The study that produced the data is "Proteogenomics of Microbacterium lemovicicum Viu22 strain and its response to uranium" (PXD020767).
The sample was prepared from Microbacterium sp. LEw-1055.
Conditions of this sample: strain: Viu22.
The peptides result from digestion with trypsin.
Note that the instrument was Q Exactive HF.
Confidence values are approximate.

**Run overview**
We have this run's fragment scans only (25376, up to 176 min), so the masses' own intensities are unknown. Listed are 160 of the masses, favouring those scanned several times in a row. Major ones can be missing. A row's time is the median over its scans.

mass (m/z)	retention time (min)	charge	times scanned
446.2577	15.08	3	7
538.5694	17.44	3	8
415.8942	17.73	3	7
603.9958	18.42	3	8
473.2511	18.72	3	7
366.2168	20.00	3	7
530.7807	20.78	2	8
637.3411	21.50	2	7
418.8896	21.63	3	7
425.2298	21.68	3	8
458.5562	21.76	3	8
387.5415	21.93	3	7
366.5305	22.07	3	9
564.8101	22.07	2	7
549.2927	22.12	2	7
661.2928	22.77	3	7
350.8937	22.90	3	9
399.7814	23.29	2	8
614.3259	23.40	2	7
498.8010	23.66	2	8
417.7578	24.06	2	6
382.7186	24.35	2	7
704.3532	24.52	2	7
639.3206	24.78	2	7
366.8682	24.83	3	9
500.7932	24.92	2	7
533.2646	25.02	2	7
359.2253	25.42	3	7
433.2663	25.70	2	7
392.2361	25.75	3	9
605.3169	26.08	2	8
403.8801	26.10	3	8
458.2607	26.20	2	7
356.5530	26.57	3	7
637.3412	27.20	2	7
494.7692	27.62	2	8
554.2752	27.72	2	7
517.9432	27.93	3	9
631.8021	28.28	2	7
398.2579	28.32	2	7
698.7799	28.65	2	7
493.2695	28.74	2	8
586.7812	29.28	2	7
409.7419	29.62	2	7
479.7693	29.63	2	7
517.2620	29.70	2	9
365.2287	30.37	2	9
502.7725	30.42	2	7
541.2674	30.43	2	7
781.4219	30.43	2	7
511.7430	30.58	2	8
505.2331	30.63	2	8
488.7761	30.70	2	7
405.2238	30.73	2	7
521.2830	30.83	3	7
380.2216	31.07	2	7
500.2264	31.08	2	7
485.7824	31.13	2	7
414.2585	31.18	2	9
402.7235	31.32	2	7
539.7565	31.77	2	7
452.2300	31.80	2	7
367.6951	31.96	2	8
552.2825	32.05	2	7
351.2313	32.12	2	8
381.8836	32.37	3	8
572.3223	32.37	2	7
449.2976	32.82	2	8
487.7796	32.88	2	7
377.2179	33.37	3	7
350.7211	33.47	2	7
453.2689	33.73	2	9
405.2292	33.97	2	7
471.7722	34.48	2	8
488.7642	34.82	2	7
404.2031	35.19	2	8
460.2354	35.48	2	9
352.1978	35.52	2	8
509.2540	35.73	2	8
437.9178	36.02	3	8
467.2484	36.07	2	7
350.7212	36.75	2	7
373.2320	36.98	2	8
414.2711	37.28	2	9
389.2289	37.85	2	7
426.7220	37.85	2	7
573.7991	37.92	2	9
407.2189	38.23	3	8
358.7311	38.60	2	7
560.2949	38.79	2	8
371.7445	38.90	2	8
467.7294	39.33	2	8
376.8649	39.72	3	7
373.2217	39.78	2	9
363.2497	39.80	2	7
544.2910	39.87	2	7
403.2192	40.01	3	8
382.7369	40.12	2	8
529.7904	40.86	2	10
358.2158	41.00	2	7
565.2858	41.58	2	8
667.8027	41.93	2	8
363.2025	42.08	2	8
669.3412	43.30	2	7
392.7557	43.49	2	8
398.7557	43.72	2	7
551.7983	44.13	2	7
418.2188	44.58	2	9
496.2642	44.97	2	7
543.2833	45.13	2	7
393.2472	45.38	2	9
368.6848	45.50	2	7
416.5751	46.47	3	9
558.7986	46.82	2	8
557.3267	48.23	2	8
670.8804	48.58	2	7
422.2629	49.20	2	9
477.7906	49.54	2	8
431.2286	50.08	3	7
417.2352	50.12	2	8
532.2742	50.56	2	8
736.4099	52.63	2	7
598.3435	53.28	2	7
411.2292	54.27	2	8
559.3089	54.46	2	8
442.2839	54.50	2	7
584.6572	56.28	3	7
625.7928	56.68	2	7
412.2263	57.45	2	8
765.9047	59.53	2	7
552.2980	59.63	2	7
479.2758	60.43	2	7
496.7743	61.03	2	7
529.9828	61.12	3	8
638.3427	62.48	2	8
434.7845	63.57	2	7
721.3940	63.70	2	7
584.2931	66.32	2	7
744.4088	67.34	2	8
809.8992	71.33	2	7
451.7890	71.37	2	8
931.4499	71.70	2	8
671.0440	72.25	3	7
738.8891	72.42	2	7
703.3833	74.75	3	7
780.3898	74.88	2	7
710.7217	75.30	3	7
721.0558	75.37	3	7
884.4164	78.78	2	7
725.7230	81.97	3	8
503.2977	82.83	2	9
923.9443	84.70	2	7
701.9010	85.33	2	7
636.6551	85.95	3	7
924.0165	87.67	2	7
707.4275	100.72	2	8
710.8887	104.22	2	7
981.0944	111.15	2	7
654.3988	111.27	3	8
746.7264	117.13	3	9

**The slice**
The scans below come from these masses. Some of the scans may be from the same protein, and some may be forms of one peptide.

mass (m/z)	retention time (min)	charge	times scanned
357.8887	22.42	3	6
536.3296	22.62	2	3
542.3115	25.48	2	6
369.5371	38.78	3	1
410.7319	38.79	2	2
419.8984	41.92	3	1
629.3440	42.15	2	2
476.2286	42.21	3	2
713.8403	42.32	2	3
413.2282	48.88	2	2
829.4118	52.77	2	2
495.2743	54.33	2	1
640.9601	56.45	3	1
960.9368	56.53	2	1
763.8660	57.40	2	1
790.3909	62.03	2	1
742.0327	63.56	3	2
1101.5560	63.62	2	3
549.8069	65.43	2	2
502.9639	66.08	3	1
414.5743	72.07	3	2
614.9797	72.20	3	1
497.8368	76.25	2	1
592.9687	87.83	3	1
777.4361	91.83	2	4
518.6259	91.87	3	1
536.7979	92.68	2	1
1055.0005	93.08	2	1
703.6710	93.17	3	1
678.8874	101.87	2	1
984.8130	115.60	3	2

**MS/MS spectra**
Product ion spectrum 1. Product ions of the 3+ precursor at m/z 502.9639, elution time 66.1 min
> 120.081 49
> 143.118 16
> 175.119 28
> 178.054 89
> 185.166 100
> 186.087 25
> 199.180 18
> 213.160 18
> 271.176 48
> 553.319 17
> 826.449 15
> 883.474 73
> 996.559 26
Putative IDs:
#1 IVGAGLLGSSVGHALR, probability 90%
Fragment assignments: 175.119 -> y1 | 185.166 -> a2 | 186.087 -> int. GAG | 213.160 -> b2 | 271.176 -> y2-NH3 | 553.319 -> y5 | 826.449 -> y8 | 883.474 -> y9 | 996.559 -> y10

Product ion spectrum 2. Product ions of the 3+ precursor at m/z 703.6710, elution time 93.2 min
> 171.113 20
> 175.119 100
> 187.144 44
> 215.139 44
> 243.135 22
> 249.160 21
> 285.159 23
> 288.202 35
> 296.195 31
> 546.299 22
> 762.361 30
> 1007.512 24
Putative IDs:
#1 AVNALEEDYTQLTDEELR, probability 90%
Fragment assignments: 171.113 -> b2 | 175.119 -> y1 | 187.144 -> int. LT-CO | 215.139 -> int. LT | 243.135 -> int. LE | 285.159 -> b3 | 288.202 -> y2 | 546.299 -> y4 | 762.361 -> y6

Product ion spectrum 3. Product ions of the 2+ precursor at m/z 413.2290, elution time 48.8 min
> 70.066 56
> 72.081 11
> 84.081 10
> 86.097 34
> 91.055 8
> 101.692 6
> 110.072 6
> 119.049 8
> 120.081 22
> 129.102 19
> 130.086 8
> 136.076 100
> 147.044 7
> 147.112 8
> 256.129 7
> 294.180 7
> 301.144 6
Putative IDs: none found

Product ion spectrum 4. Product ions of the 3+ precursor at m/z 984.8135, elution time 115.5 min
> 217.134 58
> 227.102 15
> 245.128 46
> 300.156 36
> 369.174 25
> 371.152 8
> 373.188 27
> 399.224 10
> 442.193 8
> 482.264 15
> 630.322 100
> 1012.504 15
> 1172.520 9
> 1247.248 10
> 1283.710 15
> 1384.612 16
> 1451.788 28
Putative IDs:
#1 DAIVLSLPFQPVC(cam)QPDC(cam)PGLDPATGER, probability 60%
Fragment assignments: 217.134 -> int. PF-CO | 245.128 -> int. PF | 300.156 -> b3 | 373.188 -> int. PFQ | 399.224 -> b4 | 630.322 -> y6 | 1012.504 -> y10 | 1172.520 -> y11 | 1384.612 -> y13

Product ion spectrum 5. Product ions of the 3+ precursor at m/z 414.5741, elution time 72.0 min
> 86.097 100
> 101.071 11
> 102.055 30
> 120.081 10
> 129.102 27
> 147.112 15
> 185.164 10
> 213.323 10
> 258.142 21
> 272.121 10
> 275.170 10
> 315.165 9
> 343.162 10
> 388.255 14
Putative IDs:
#1 VGDAVEALVLQK, probability 90%
Fragment assignments: 86.097 -> immonium L/I | 101.071 -> immonium Q | 102.055 -> immonium E | 129.102 -> a2 | 147.112 -> y1 | 258.142 -> y2-NH3 | 272.121 -> b3 | 275.170 -> y2 | 315.165 -> a4 | 343.162 -> b4 | 388.255 -> y3

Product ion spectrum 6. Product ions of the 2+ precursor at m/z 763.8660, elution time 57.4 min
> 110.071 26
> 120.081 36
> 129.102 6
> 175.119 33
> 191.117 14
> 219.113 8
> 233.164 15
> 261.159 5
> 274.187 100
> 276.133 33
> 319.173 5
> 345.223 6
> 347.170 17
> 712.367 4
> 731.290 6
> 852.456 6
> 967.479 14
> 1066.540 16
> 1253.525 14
Putative IDs:
#1 FIFDSRDDAADVR, probability 70%
Fragment assignments: 120.081 -> immonium F | 175.119 -> y1 | 233.164 -> a2 | 261.159 -> b2 | 274.187 -> y2 | 1253.525 -> b11
Apparently also in the isolation window: AFGAIVDKSYEGIR [z=2] - 219.113 -> b2 | 276.133 -> b3 | 345.223 -> y3 | 347.170 -> b4 | 852.456 -> y7 | 967.479 -> y8

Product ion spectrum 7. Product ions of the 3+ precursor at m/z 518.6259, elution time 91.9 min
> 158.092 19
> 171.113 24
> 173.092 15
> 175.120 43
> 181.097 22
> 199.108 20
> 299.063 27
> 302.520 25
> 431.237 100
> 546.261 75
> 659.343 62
Putative IDs:
#1 ATLPTLNALIDQGAR, probability 90%
Fragment assignments: 158.092 -> y1-NH3 | 171.113 -> int. PT-CO | 173.092 -> b2 | 175.120 -> y1 | 181.097 -> int. PT-H2O | 199.108 -> int. PT | 431.237 -> y4 | 546.261 -> y5 | 659.343 -> y6

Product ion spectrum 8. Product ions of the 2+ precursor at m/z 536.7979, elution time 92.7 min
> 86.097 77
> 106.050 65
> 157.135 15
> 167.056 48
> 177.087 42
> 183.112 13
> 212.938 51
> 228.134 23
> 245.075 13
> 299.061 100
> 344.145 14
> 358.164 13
Putative IDs:
#1 AGVVLDEVLAS, probability 90%
Fragment assignments: 86.097 -> immonium L/I | 106.050 -> y1 | 177.087 -> y2 | 228.134 -> b3 | 245.075 -> int. DE | 344.145 -> int. DEV

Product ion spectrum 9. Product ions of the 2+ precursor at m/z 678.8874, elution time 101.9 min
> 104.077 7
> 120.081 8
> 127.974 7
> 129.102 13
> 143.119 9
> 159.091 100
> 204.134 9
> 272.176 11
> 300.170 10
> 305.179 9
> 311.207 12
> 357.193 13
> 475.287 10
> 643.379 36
Putative IDs:
#1 AVWLMIPAGITGK, probability 90%
Fragment assignments: 129.102 -> y1-H2O | 143.119 -> a2 | 159.091 -> immonium W | 204.134 -> y2 | 272.176 -> int. WL-CO | 300.170 -> int. WL | 305.179 -> y3 | 357.193 -> b3 | 475.287 -> y5 | 643.379 -> y7

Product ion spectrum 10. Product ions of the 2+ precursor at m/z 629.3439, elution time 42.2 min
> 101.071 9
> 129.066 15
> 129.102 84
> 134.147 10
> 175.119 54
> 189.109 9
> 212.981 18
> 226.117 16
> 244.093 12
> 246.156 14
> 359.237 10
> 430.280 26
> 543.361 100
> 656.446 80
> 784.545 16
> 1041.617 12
Putative IDs:
#1 AGDDDKIIAIAR, probability 99%
Fragment assignments: 101.071 -> a2 | 129.066 -> b2 | 175.119 -> y1 | 244.093 -> b3 | 246.156 -> y2 | 359.237 -> y3 | 430.280 -> y4 | 543.361 -> y5 | 656.446 -> y6 | 784.545 -> y7

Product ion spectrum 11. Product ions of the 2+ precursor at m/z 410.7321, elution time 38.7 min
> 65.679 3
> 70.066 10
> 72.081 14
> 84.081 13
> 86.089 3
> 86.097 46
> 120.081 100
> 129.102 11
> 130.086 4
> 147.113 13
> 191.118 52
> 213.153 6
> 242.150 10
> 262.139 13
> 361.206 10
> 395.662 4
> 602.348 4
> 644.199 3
Putative IDs:
#1 AFGAIVDK, probability 99%
Fragment assignments: 72.081 -> immonium V | 84.081 -> immonium K-NH3 | 86.097 -> immonium L/I | 120.081 -> immonium F | 129.102 -> y1-H2O | 130.086 -> y1-NH3 | 147.113 -> y1 | 191.118 -> a2 | 242.150 -> int. GAI | 262.139 -> y2 | 361.206 -> y3 | 602.348 -> y6

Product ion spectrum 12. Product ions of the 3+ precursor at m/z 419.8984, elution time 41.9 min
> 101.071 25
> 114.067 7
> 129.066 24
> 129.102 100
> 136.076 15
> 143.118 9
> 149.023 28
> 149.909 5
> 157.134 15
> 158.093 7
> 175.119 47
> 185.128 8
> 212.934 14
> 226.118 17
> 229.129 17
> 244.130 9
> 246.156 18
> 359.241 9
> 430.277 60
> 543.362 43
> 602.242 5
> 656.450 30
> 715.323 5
The same neutral mass as scan 10, in a different charge state and at about the same time. Recurring here: that scan's b2, y1, y2, y3, y4, y5 and y6.
Putative IDs:
#1 AGDDDKIIAIAR, probability 99%
Fragment assignments: 101.071 -> a2 | 129.066 -> b2 | 157.134 -> int. IA-CO | 158.093 -> y1-NH3 | 175.119 -> y1 | 185.128 -> int. IA | 229.129 -> y2-NH3 | 244.130 -> int. DK | 246.156 -> y2 | 359.241 -> y3 | 430.277 -> y4 | 543.362 -> y5 | 602.242 -> b6 | 656.450 -> y6 | 715.323 -> b7

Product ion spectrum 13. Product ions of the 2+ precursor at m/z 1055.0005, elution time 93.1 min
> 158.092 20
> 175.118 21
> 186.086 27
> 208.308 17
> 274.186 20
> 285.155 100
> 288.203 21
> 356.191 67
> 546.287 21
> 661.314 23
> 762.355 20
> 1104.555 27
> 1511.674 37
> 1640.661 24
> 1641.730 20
Same neutral mass as scan 2, in a different charge state and at about the same time. Recurring here: scan 2's b3, y1, y2, y4 and y6.
Putative IDs:
#1 AVNALEEDYTQLTDEELR, probability 99%
Fragment assignments: 158.092 -> y1-NH3 | 175.118 -> y1 | 186.086 -> int. NA | 285.155 -> b3 | 288.203 -> y2 | 356.191 -> b4 | 546.287 -> y4 | 661.314 -> y5 | 762.355 -> y6 | 1104.555 -> y9 | 1511.674 -> y12

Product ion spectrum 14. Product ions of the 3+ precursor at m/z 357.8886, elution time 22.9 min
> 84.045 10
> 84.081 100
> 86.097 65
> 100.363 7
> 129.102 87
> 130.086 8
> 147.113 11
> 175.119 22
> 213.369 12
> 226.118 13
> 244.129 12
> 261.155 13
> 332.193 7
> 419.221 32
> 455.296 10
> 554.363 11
Putative IDs:
#1 VKLGGVVSANK, probability 99%
Fragment assignments: 84.081 -> immonium K-NH3 | 86.097 -> immonium L/I | 129.102 -> y1-H2O | 130.086 -> y1-NH3 | 147.113 -> y1 | 244.129 -> y2-NH3 | 261.155 -> y2 | 332.193 -> y3 | 419.221 -> y4 | 455.296 -> b5 | 554.363 -> b6

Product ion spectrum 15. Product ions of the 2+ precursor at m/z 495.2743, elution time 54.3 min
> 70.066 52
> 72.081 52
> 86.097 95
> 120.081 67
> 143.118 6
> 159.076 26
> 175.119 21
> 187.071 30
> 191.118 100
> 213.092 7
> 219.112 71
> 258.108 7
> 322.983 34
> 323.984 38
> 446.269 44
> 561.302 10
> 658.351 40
Putative IDs:
#1 AFLPDATVR, probability 99%
Fragment assignments: 70.066 -> immonium P | 72.081 -> immonium V | 86.097 -> immonium L/I | 120.081 -> immonium F | 159.076 -> int. DA-CO | 175.119 -> y1 | 187.071 -> int. DA | 191.118 -> a2 | 219.112 -> b2 | 446.269 -> y4 | 561.302 -> y5 | 658.351 -> y6

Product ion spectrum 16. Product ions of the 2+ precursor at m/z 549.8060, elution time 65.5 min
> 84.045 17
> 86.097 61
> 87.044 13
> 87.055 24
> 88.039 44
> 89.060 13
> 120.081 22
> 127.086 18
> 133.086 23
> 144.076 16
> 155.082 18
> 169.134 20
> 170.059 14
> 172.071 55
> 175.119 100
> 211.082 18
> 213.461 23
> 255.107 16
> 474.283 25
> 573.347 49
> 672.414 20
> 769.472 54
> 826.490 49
Putative IDs:
#1 NGTGPVVWLR, probability 99%
Fragment assignments: 86.097 -> immonium L/I | 87.055 -> a1 | 127.086 -> int. GP-CO | 144.076 -> a2 | 155.082 -> int. GP | 172.071 -> b2 | 175.119 -> y1 | 255.107 -> b3-H2O | 474.283 -> y3 | 573.347 -> y4 | 672.414 -> y5 | 769.472 -> y6 | 826.490 -> y7

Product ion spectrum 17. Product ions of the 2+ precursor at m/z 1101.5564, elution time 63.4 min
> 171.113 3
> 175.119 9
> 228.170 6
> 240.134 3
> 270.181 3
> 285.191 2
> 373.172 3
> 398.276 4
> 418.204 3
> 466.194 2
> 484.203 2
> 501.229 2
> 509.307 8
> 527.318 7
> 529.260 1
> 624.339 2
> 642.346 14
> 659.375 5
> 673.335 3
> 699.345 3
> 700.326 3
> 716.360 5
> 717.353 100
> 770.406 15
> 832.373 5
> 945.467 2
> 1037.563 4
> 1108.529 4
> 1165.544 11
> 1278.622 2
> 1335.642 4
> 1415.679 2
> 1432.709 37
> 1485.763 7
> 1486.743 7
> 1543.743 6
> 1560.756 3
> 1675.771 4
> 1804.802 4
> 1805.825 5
Putative IDs:
#1 IGVKEDQPGLGYLDPTTNER, probability 99%
Fragment assignments: 171.113 -> b2 | 175.119 -> y1 | 228.170 -> int. VK | 270.181 -> b3 | 285.191 -> int. GVK | 373.172 -> int. KED | 398.276 -> b4 | 418.204 -> y3 | 501.229 -> int. KEDQ | 509.307 -> b5-H2O | 527.318 -> b5 | 624.339 -> b6-H2O | 642.346 -> b6 | 699.345 -> y6-H2O | 700.326 -> y6-NH3 | 717.353 -> y6 | 770.406 -> b7 | 832.373 -> y7 | 945.467 -> y8 | 1037.563 -> b10 | 1108.529 -> y9 | 1165.544 -> y10 | 1278.622 -> y11 | 1335.642 -> y12 | 1415.679 -> y13-NH3 | 1432.709 -> y13 | 1485.763 -> b14 | 1543.743 -> y14-NH3 | 1560.756 -> y14 | 1675.771 -> y15 | 1804.802 -> y16

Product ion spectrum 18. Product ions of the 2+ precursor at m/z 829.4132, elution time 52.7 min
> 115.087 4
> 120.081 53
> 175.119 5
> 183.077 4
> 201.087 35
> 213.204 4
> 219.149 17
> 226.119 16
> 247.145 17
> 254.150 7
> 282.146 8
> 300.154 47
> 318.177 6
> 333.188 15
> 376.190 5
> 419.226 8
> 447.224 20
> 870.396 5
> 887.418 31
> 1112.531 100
Putative IDs:
#1 EAVFVPQPGPTSDSAR, probability 90%
Fragment assignments: 120.081 -> immonium F | 175.119 -> y1 | 183.077 -> b2-H2O | 201.087 -> b2 | 219.149 -> int. VF-CO | 226.119 -> int. PQ | 247.145 -> int. VF | 282.146 -> b3-H2O | 300.154 -> b3 | 333.188 -> y3 | 419.226 -> a4 | 447.224 -> b4 | 870.396 -> y9-NH3 | 887.418 -> y9 | 1112.531 -> y11

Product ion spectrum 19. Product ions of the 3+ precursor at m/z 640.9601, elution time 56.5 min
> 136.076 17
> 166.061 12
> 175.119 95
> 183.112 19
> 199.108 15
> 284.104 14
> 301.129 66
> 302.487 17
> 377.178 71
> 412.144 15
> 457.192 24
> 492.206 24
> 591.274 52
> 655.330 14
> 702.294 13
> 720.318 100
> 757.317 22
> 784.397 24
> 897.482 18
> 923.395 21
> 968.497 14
Putative IDs:
#1 YHPTEEPSFIEVDSDR, probability 90%
Protein: Small ribosomal subunit protein bS16 (rpsP, A0A147F7A3, Microbacterium testaceum)
Fragment assignments: 136.076 -> immonium Y | 175.119 -> y1 | 199.108 -> int. PT | 301.129 -> b2 | 377.178 -> y3 | 457.192 -> int. PTEE | 492.206 -> y4 | 591.274 -> y5 | 720.318 -> y6 | 757.317 -> b6 | 923.395 -> b8-H2O

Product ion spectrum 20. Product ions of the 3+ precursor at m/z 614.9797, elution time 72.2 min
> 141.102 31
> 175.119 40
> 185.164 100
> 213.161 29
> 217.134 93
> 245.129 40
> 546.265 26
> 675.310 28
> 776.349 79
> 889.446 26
Putative IDs:
#1 LVEEAPAPFLTEEQNR, probability 90%
Fragment assignments: 175.119 -> y1 | 185.164 -> a2 | 213.161 -> b2 | 217.134 -> int. PF-CO | 245.129 -> int. PF | 546.265 -> y4 | 675.310 -> y5 | 776.349 -> y6 | 889.446 -> y7

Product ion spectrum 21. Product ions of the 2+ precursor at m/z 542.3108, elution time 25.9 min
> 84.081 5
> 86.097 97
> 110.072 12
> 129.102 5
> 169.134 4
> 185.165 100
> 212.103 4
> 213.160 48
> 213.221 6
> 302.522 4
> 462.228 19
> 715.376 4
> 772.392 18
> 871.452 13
Putative IDs:
#1 VIVGGPVSNNK, probability 90%
Protein: Pyruvate kinase (pyk, A0A2T7WHM2, Microbacterium testaceum)
Fragment assignments: 84.081 -> immonium K-NH3 | 86.097 -> immonium L/I | 129.102 -> y1-H2O | 185.165 -> a2 | 212.103 -> int. GGP | 213.160 -> b2 | 462.228 -> y4 | 715.376 -> y7 | 772.392 -> y8 | 871.452 -> y9

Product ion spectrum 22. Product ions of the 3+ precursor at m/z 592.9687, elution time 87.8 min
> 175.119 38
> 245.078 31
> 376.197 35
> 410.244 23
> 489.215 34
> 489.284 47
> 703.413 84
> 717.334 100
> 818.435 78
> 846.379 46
Putative IDs:
#1 RGGMSIDELDTLLNSR, probability 99%
Fragment assignments: 175.119 -> y1 | 245.078 -> int. DE | 376.197 -> y3 | 489.215 -> b5 | 489.284 -> y4 | 703.413 -> y6 | 717.334 -> b7 | 818.435 -> y7 | 846.379 -> b8

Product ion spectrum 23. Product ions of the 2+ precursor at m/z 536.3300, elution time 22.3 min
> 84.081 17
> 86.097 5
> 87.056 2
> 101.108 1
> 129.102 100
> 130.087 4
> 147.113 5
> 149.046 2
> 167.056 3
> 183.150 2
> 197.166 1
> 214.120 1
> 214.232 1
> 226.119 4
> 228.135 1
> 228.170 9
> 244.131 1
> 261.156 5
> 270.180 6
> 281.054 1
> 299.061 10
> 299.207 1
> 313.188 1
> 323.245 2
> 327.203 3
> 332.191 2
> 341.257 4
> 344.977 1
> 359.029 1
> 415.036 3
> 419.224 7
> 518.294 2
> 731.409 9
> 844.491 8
The same neutral mass as scan 14, at another charge. Recurring here: scan 14's y1, y2, y3 and y4.
Putative IDs:
#1 VKLGGVVSANK, probability 99%
Fragment assignments: 84.081 -> immonium K-NH3 | 86.097 -> immonium L/I | 87.056 -> immonium N | 101.108 -> immonium K | 129.102 -> y1-H2O | 130.087 -> y1-NH3 | 147.113 -> y1 | 214.120 -> int. GGV | 228.135 -> int. LGG | 228.170 -> b2 | 244.131 -> y2-NH3 | 261.156 -> y2 | 299.207 -> int. KLG | 313.188 -> int. GGVV | 323.245 -> b3-H2O | 327.203 -> int. LGGV | 332.191 -> y3 | 341.257 -> b3 | 419.224 -> y4 | 518.294 -> y5 | 731.409 -> y8 | 844.491 -> y9

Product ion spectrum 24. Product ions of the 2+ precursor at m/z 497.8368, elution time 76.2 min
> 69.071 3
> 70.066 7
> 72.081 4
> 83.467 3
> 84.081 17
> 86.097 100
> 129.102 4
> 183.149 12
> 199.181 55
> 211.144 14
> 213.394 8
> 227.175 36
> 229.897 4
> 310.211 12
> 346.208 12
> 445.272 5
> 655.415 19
Putative IDs:
#1 LLIPLVAQK, probability 99%
Fragment assignments: 70.066 -> immonium P | 72.081 -> immonium V | 84.081 -> immonium K-NH3 | 86.097 -> immonium L/I | 129.102 -> y1-H2O | 183.149 -> int. IP-CO | 199.181 -> a2 | 211.144 -> int. IP | 227.175 -> b2 | 310.211 -> int. PLV | 346.208 -> y3 | 445.272 -> y4 | 655.415 -> y6

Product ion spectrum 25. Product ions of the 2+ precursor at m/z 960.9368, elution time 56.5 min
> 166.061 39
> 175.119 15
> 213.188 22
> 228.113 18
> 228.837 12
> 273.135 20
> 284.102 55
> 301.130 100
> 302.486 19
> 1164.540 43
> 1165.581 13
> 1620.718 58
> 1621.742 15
Putative IDs:
#1 YHPTEEPSFIEVDSDR, probability 60%
Protein: Small ribosomal subunit protein bS16 (rpsP, A0A147F7A3, Microbacterium testaceum), if the peptide is right
Fragment assignments: 175.119 -> y1 | 273.135 -> a2 | 301.130 -> b2 | 1164.540 -> y10 | 1620.718 -> y14

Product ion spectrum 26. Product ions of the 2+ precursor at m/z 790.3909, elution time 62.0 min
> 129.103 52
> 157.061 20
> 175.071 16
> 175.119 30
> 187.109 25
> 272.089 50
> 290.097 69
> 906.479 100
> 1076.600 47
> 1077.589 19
Putative IDs:
#1 SSDVDGIGGTQAGFIR, probability 90%
Fragment assignments: 157.061 -> b2-H2O | 175.071 -> b2 | 175.119 -> y1 | 272.089 -> b3-H2O | 290.097 -> b3 | 906.479 -> y9

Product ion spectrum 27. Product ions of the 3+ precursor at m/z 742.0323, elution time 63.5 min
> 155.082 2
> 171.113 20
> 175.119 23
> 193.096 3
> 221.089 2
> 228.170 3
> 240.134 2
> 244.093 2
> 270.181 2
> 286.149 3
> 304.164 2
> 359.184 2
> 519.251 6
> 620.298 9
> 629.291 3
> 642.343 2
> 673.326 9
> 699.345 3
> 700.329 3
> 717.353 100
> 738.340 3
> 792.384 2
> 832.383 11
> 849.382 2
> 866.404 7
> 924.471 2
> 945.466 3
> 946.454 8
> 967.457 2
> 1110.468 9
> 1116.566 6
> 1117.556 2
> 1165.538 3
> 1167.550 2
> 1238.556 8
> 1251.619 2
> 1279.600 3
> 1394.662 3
Against scan 17, the neutral mass is about 21.98 Da heavier. Recurring here: that scan's b2, b3, y1, y6, y7, y8 and y10. Moved by the same mass: that scan's b7 to 792.384.
Putative IDs:
#1 IGVKEDQPGLGYLDPTTNER with a sodium ion in place of a proton (+21.982 Da) (unlocalised), probability 90%
Fragment assignments: 155.082 -> int. PG | 171.113 -> b2 | 175.119 -> y1 | 228.170 -> int. VK | 244.093 -> int. NE | 270.181 -> b3 | 286.149 -> y2-H2O | 304.164 -> y2 | 359.184 -> y6++ | 519.251 -> y4 | 620.298 -> y5 | 699.345 -> y6-H2O | 700.329 -> y6-NH3 | 717.353 -> y6 | 792.384 -> b7 | 832.383 -> y7 | 849.382 -> y15++ | 945.466 -> y8 | 946.454 -> b9 | 1116.566 -> b11 | 1165.538 -> y10

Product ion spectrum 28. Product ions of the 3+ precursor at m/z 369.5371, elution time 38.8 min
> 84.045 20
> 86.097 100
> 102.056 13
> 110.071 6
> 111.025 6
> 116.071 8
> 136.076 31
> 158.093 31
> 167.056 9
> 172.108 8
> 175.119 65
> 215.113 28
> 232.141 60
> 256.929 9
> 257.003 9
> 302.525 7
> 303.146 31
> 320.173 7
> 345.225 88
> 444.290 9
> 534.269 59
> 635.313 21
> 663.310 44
Putative IDs:
#1 YRVDEVIGR, probability 99%
Fragment assignments: 84.045 -> immonium E-H2O | 86.097 -> immonium L/I | 102.056 -> immonium E | 136.076 -> immonium Y | 158.093 -> y1-NH3 | 175.119 -> y1 | 215.113 -> y2-NH3 | 232.141 -> y2 | 303.146 -> b2-NH3 | 320.173 -> b2 | 345.225 -> y3 | 444.290 -> y4 | 534.269 -> b4 | 635.313 -> a5 | 663.310 -> b5

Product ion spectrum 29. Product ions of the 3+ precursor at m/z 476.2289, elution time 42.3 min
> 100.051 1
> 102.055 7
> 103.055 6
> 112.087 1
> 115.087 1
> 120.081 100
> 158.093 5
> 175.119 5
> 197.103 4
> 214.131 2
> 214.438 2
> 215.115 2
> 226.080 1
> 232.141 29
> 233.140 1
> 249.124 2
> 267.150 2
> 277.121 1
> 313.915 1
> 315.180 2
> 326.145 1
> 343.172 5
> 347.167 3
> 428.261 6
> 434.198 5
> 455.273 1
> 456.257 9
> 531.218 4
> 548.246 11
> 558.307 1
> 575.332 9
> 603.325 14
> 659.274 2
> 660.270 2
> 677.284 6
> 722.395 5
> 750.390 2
Putative IDs:
#1 GREIFFENSDGR, probability 99%
Fragment assignments: 102.055 -> immonium E | 112.087 -> immonium R-NH3 | 120.081 -> immonium F | 158.093 -> y1-NH3 | 175.119 -> y1 | 197.103 -> b2-NH3 | 214.131 -> b2 | 215.115 -> y2-NH3 | 232.141 -> y2 | 249.124 -> int. FE-CO | 277.121 -> int. FE | 315.180 -> a3 | 326.145 -> b3-NH3 | 343.172 -> b3 | 347.167 -> y3 | 428.261 -> a4 | 434.198 -> y4 | 456.257 -> b4 | 531.218 -> y5-NH3 | 548.246 -> y5 | 575.332 -> a5 | 603.325 -> b5 | 659.274 -> y6-H2O | 677.284 -> y6 | 722.395 -> a6 | 750.390 -> b6

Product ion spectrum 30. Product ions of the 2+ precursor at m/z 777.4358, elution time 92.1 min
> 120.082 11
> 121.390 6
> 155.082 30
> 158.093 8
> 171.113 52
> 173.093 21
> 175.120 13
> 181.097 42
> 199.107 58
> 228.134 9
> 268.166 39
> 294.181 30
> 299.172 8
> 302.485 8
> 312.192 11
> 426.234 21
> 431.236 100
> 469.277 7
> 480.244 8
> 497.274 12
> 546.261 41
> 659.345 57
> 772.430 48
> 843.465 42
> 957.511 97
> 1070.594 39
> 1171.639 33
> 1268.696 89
The same neutral mass as scan 7, in a different charge state and at about the same time. Recurring here: that scan's b2, y1, y4, y5 and y6.
Putative IDs:
#1 ATLPTLNALIDQGAR, probability 99%
Fragment assignments: 155.082 -> b2-H2O | 158.093 -> y1-NH3 | 171.113 -> int. PT-CO | 173.093 -> b2 | 175.120 -> y1 | 181.097 -> int. PT-H2O | 199.107 -> int. PT | 228.134 -> int. LN | 268.166 -> b3-H2O | 294.181 -> int. TLP-H2O | 299.172 -> int. LNA | 312.192 -> int. TLP | 426.234 -> int. PTLN | 431.236 -> y4 | 497.274 -> int. PTLNA | 546.261 -> y5 | 659.345 -> y6 | 772.430 -> y7 | 843.465 -> y8 | 957.511 -> y9 | 1070.594 -> y10 | 1171.639 -> y11 | 1268.696 -> y12

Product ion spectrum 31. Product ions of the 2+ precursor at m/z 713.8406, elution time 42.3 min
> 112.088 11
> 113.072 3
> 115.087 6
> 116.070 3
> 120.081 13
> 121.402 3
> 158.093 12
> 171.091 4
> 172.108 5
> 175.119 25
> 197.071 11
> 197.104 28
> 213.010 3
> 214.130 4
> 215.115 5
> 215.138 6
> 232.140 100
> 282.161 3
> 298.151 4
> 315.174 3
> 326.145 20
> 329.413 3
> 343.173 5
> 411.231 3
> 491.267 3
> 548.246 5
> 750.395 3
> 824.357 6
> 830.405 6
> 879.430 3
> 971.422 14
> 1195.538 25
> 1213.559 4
Same neutral mass as scan 29, at another charge and at about the same time. Recurring here: scan 29's b2, b3, b6, y1, y2 and y5.
Putative IDs:
#1 GREIFFENSDGR, probability 99%
Fragment assignments: 112.088 -> immonium R-NH3 | 120.081 -> immonium F | 158.093 -> y1-NH3 | 175.119 -> y1 | 197.104 -> b2-NH3 | 214.130 -> b2 | 215.115 -> y2-NH3 | 232.140 -> y2 | 315.174 -> a3 | 326.145 -> b3-NH3 | 343.173 -> b3 | 548.246 -> y5 | 750.395 -> b6 | 824.357 -> y7 | 879.430 -> b7 | 971.422 -> y8 | 1195.538 -> b10 | 1213.559 -> y10

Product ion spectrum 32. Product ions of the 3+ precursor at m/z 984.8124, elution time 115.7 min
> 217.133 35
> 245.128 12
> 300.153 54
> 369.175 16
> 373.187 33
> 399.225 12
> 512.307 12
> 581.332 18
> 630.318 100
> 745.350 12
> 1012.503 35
Putative IDs:
#1 DAIVLSLPFQPVC(cam)QPDC(cam)PGLDPATGER, probability 60%
Fragment assignments: 217.133 -> int. PF-CO | 245.128 -> int. PF | 300.153 -> b3 | 373.187 -> int. PFQ | 399.225 -> b4 | 512.307 -> b5 | 581.332 -> b6-H2O | 630.318 -> y6 | 745.350 -> y7 | 1012.503 -> y10

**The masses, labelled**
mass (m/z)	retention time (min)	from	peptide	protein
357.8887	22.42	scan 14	VKLGGVVSANK	-
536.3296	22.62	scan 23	VKLGGVVSANK	-
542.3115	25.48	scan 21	VIVGGPVSNNK	pyk
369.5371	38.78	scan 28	YRVDEVIGR	-
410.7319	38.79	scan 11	AFGAIVDK	-
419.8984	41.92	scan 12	AGDDDKIIAIAR	-
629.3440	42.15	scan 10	AGDDDKIIAIAR	-
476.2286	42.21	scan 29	GREIFFENSDGR	-
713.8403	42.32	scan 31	GREIFFENSDGR	-
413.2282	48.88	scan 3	unlabelled	-
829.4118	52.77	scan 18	EAVFVPQPGPTSDSAR	-
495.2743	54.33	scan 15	AFLPDATVR	-
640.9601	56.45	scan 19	YHPTEEPSFIEVDSDR	rpsP
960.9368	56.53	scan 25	YHPTEEPSFIEVDSDR (uncertain)	rpsP, if the peptide is right
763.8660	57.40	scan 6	FIFDSRDDAADVR (uncertain)	-
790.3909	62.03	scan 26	SSDVDGIGGTQAGFIR	-
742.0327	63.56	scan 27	IGVKEDQPGLGYLDPTTNER plus a sodium ion in place of a proton (+21.982 Da), site not determined	-
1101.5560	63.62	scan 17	IGVKEDQPGLGYLDPTTNER	-
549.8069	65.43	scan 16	NGTGPVVWLR	-
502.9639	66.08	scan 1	IVGAGLLGSSVGHALR	-
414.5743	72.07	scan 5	VGDAVEALVLQK	-
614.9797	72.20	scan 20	LVEEAPAPFLTEEQNR	-
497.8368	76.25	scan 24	LLIPLVAQK	-
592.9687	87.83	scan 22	RGGMSIDELDTLLNSR	-
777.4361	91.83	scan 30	ATLPTLNALIDQGAR	-
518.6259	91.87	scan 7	ATLPTLNALIDQGAR	-
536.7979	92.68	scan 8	AGVVLDEVLAS	-
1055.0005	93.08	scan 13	AVNALEEDYTQLTDEELR	-
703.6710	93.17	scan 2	AVNALEEDYTQLTDEELR	-
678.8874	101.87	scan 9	AVWLMIPAGITGK	-
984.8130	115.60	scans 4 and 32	DAIVLSLPFQPVC(cam)QPDC(cam)PGLDPATGER (uncertain)	-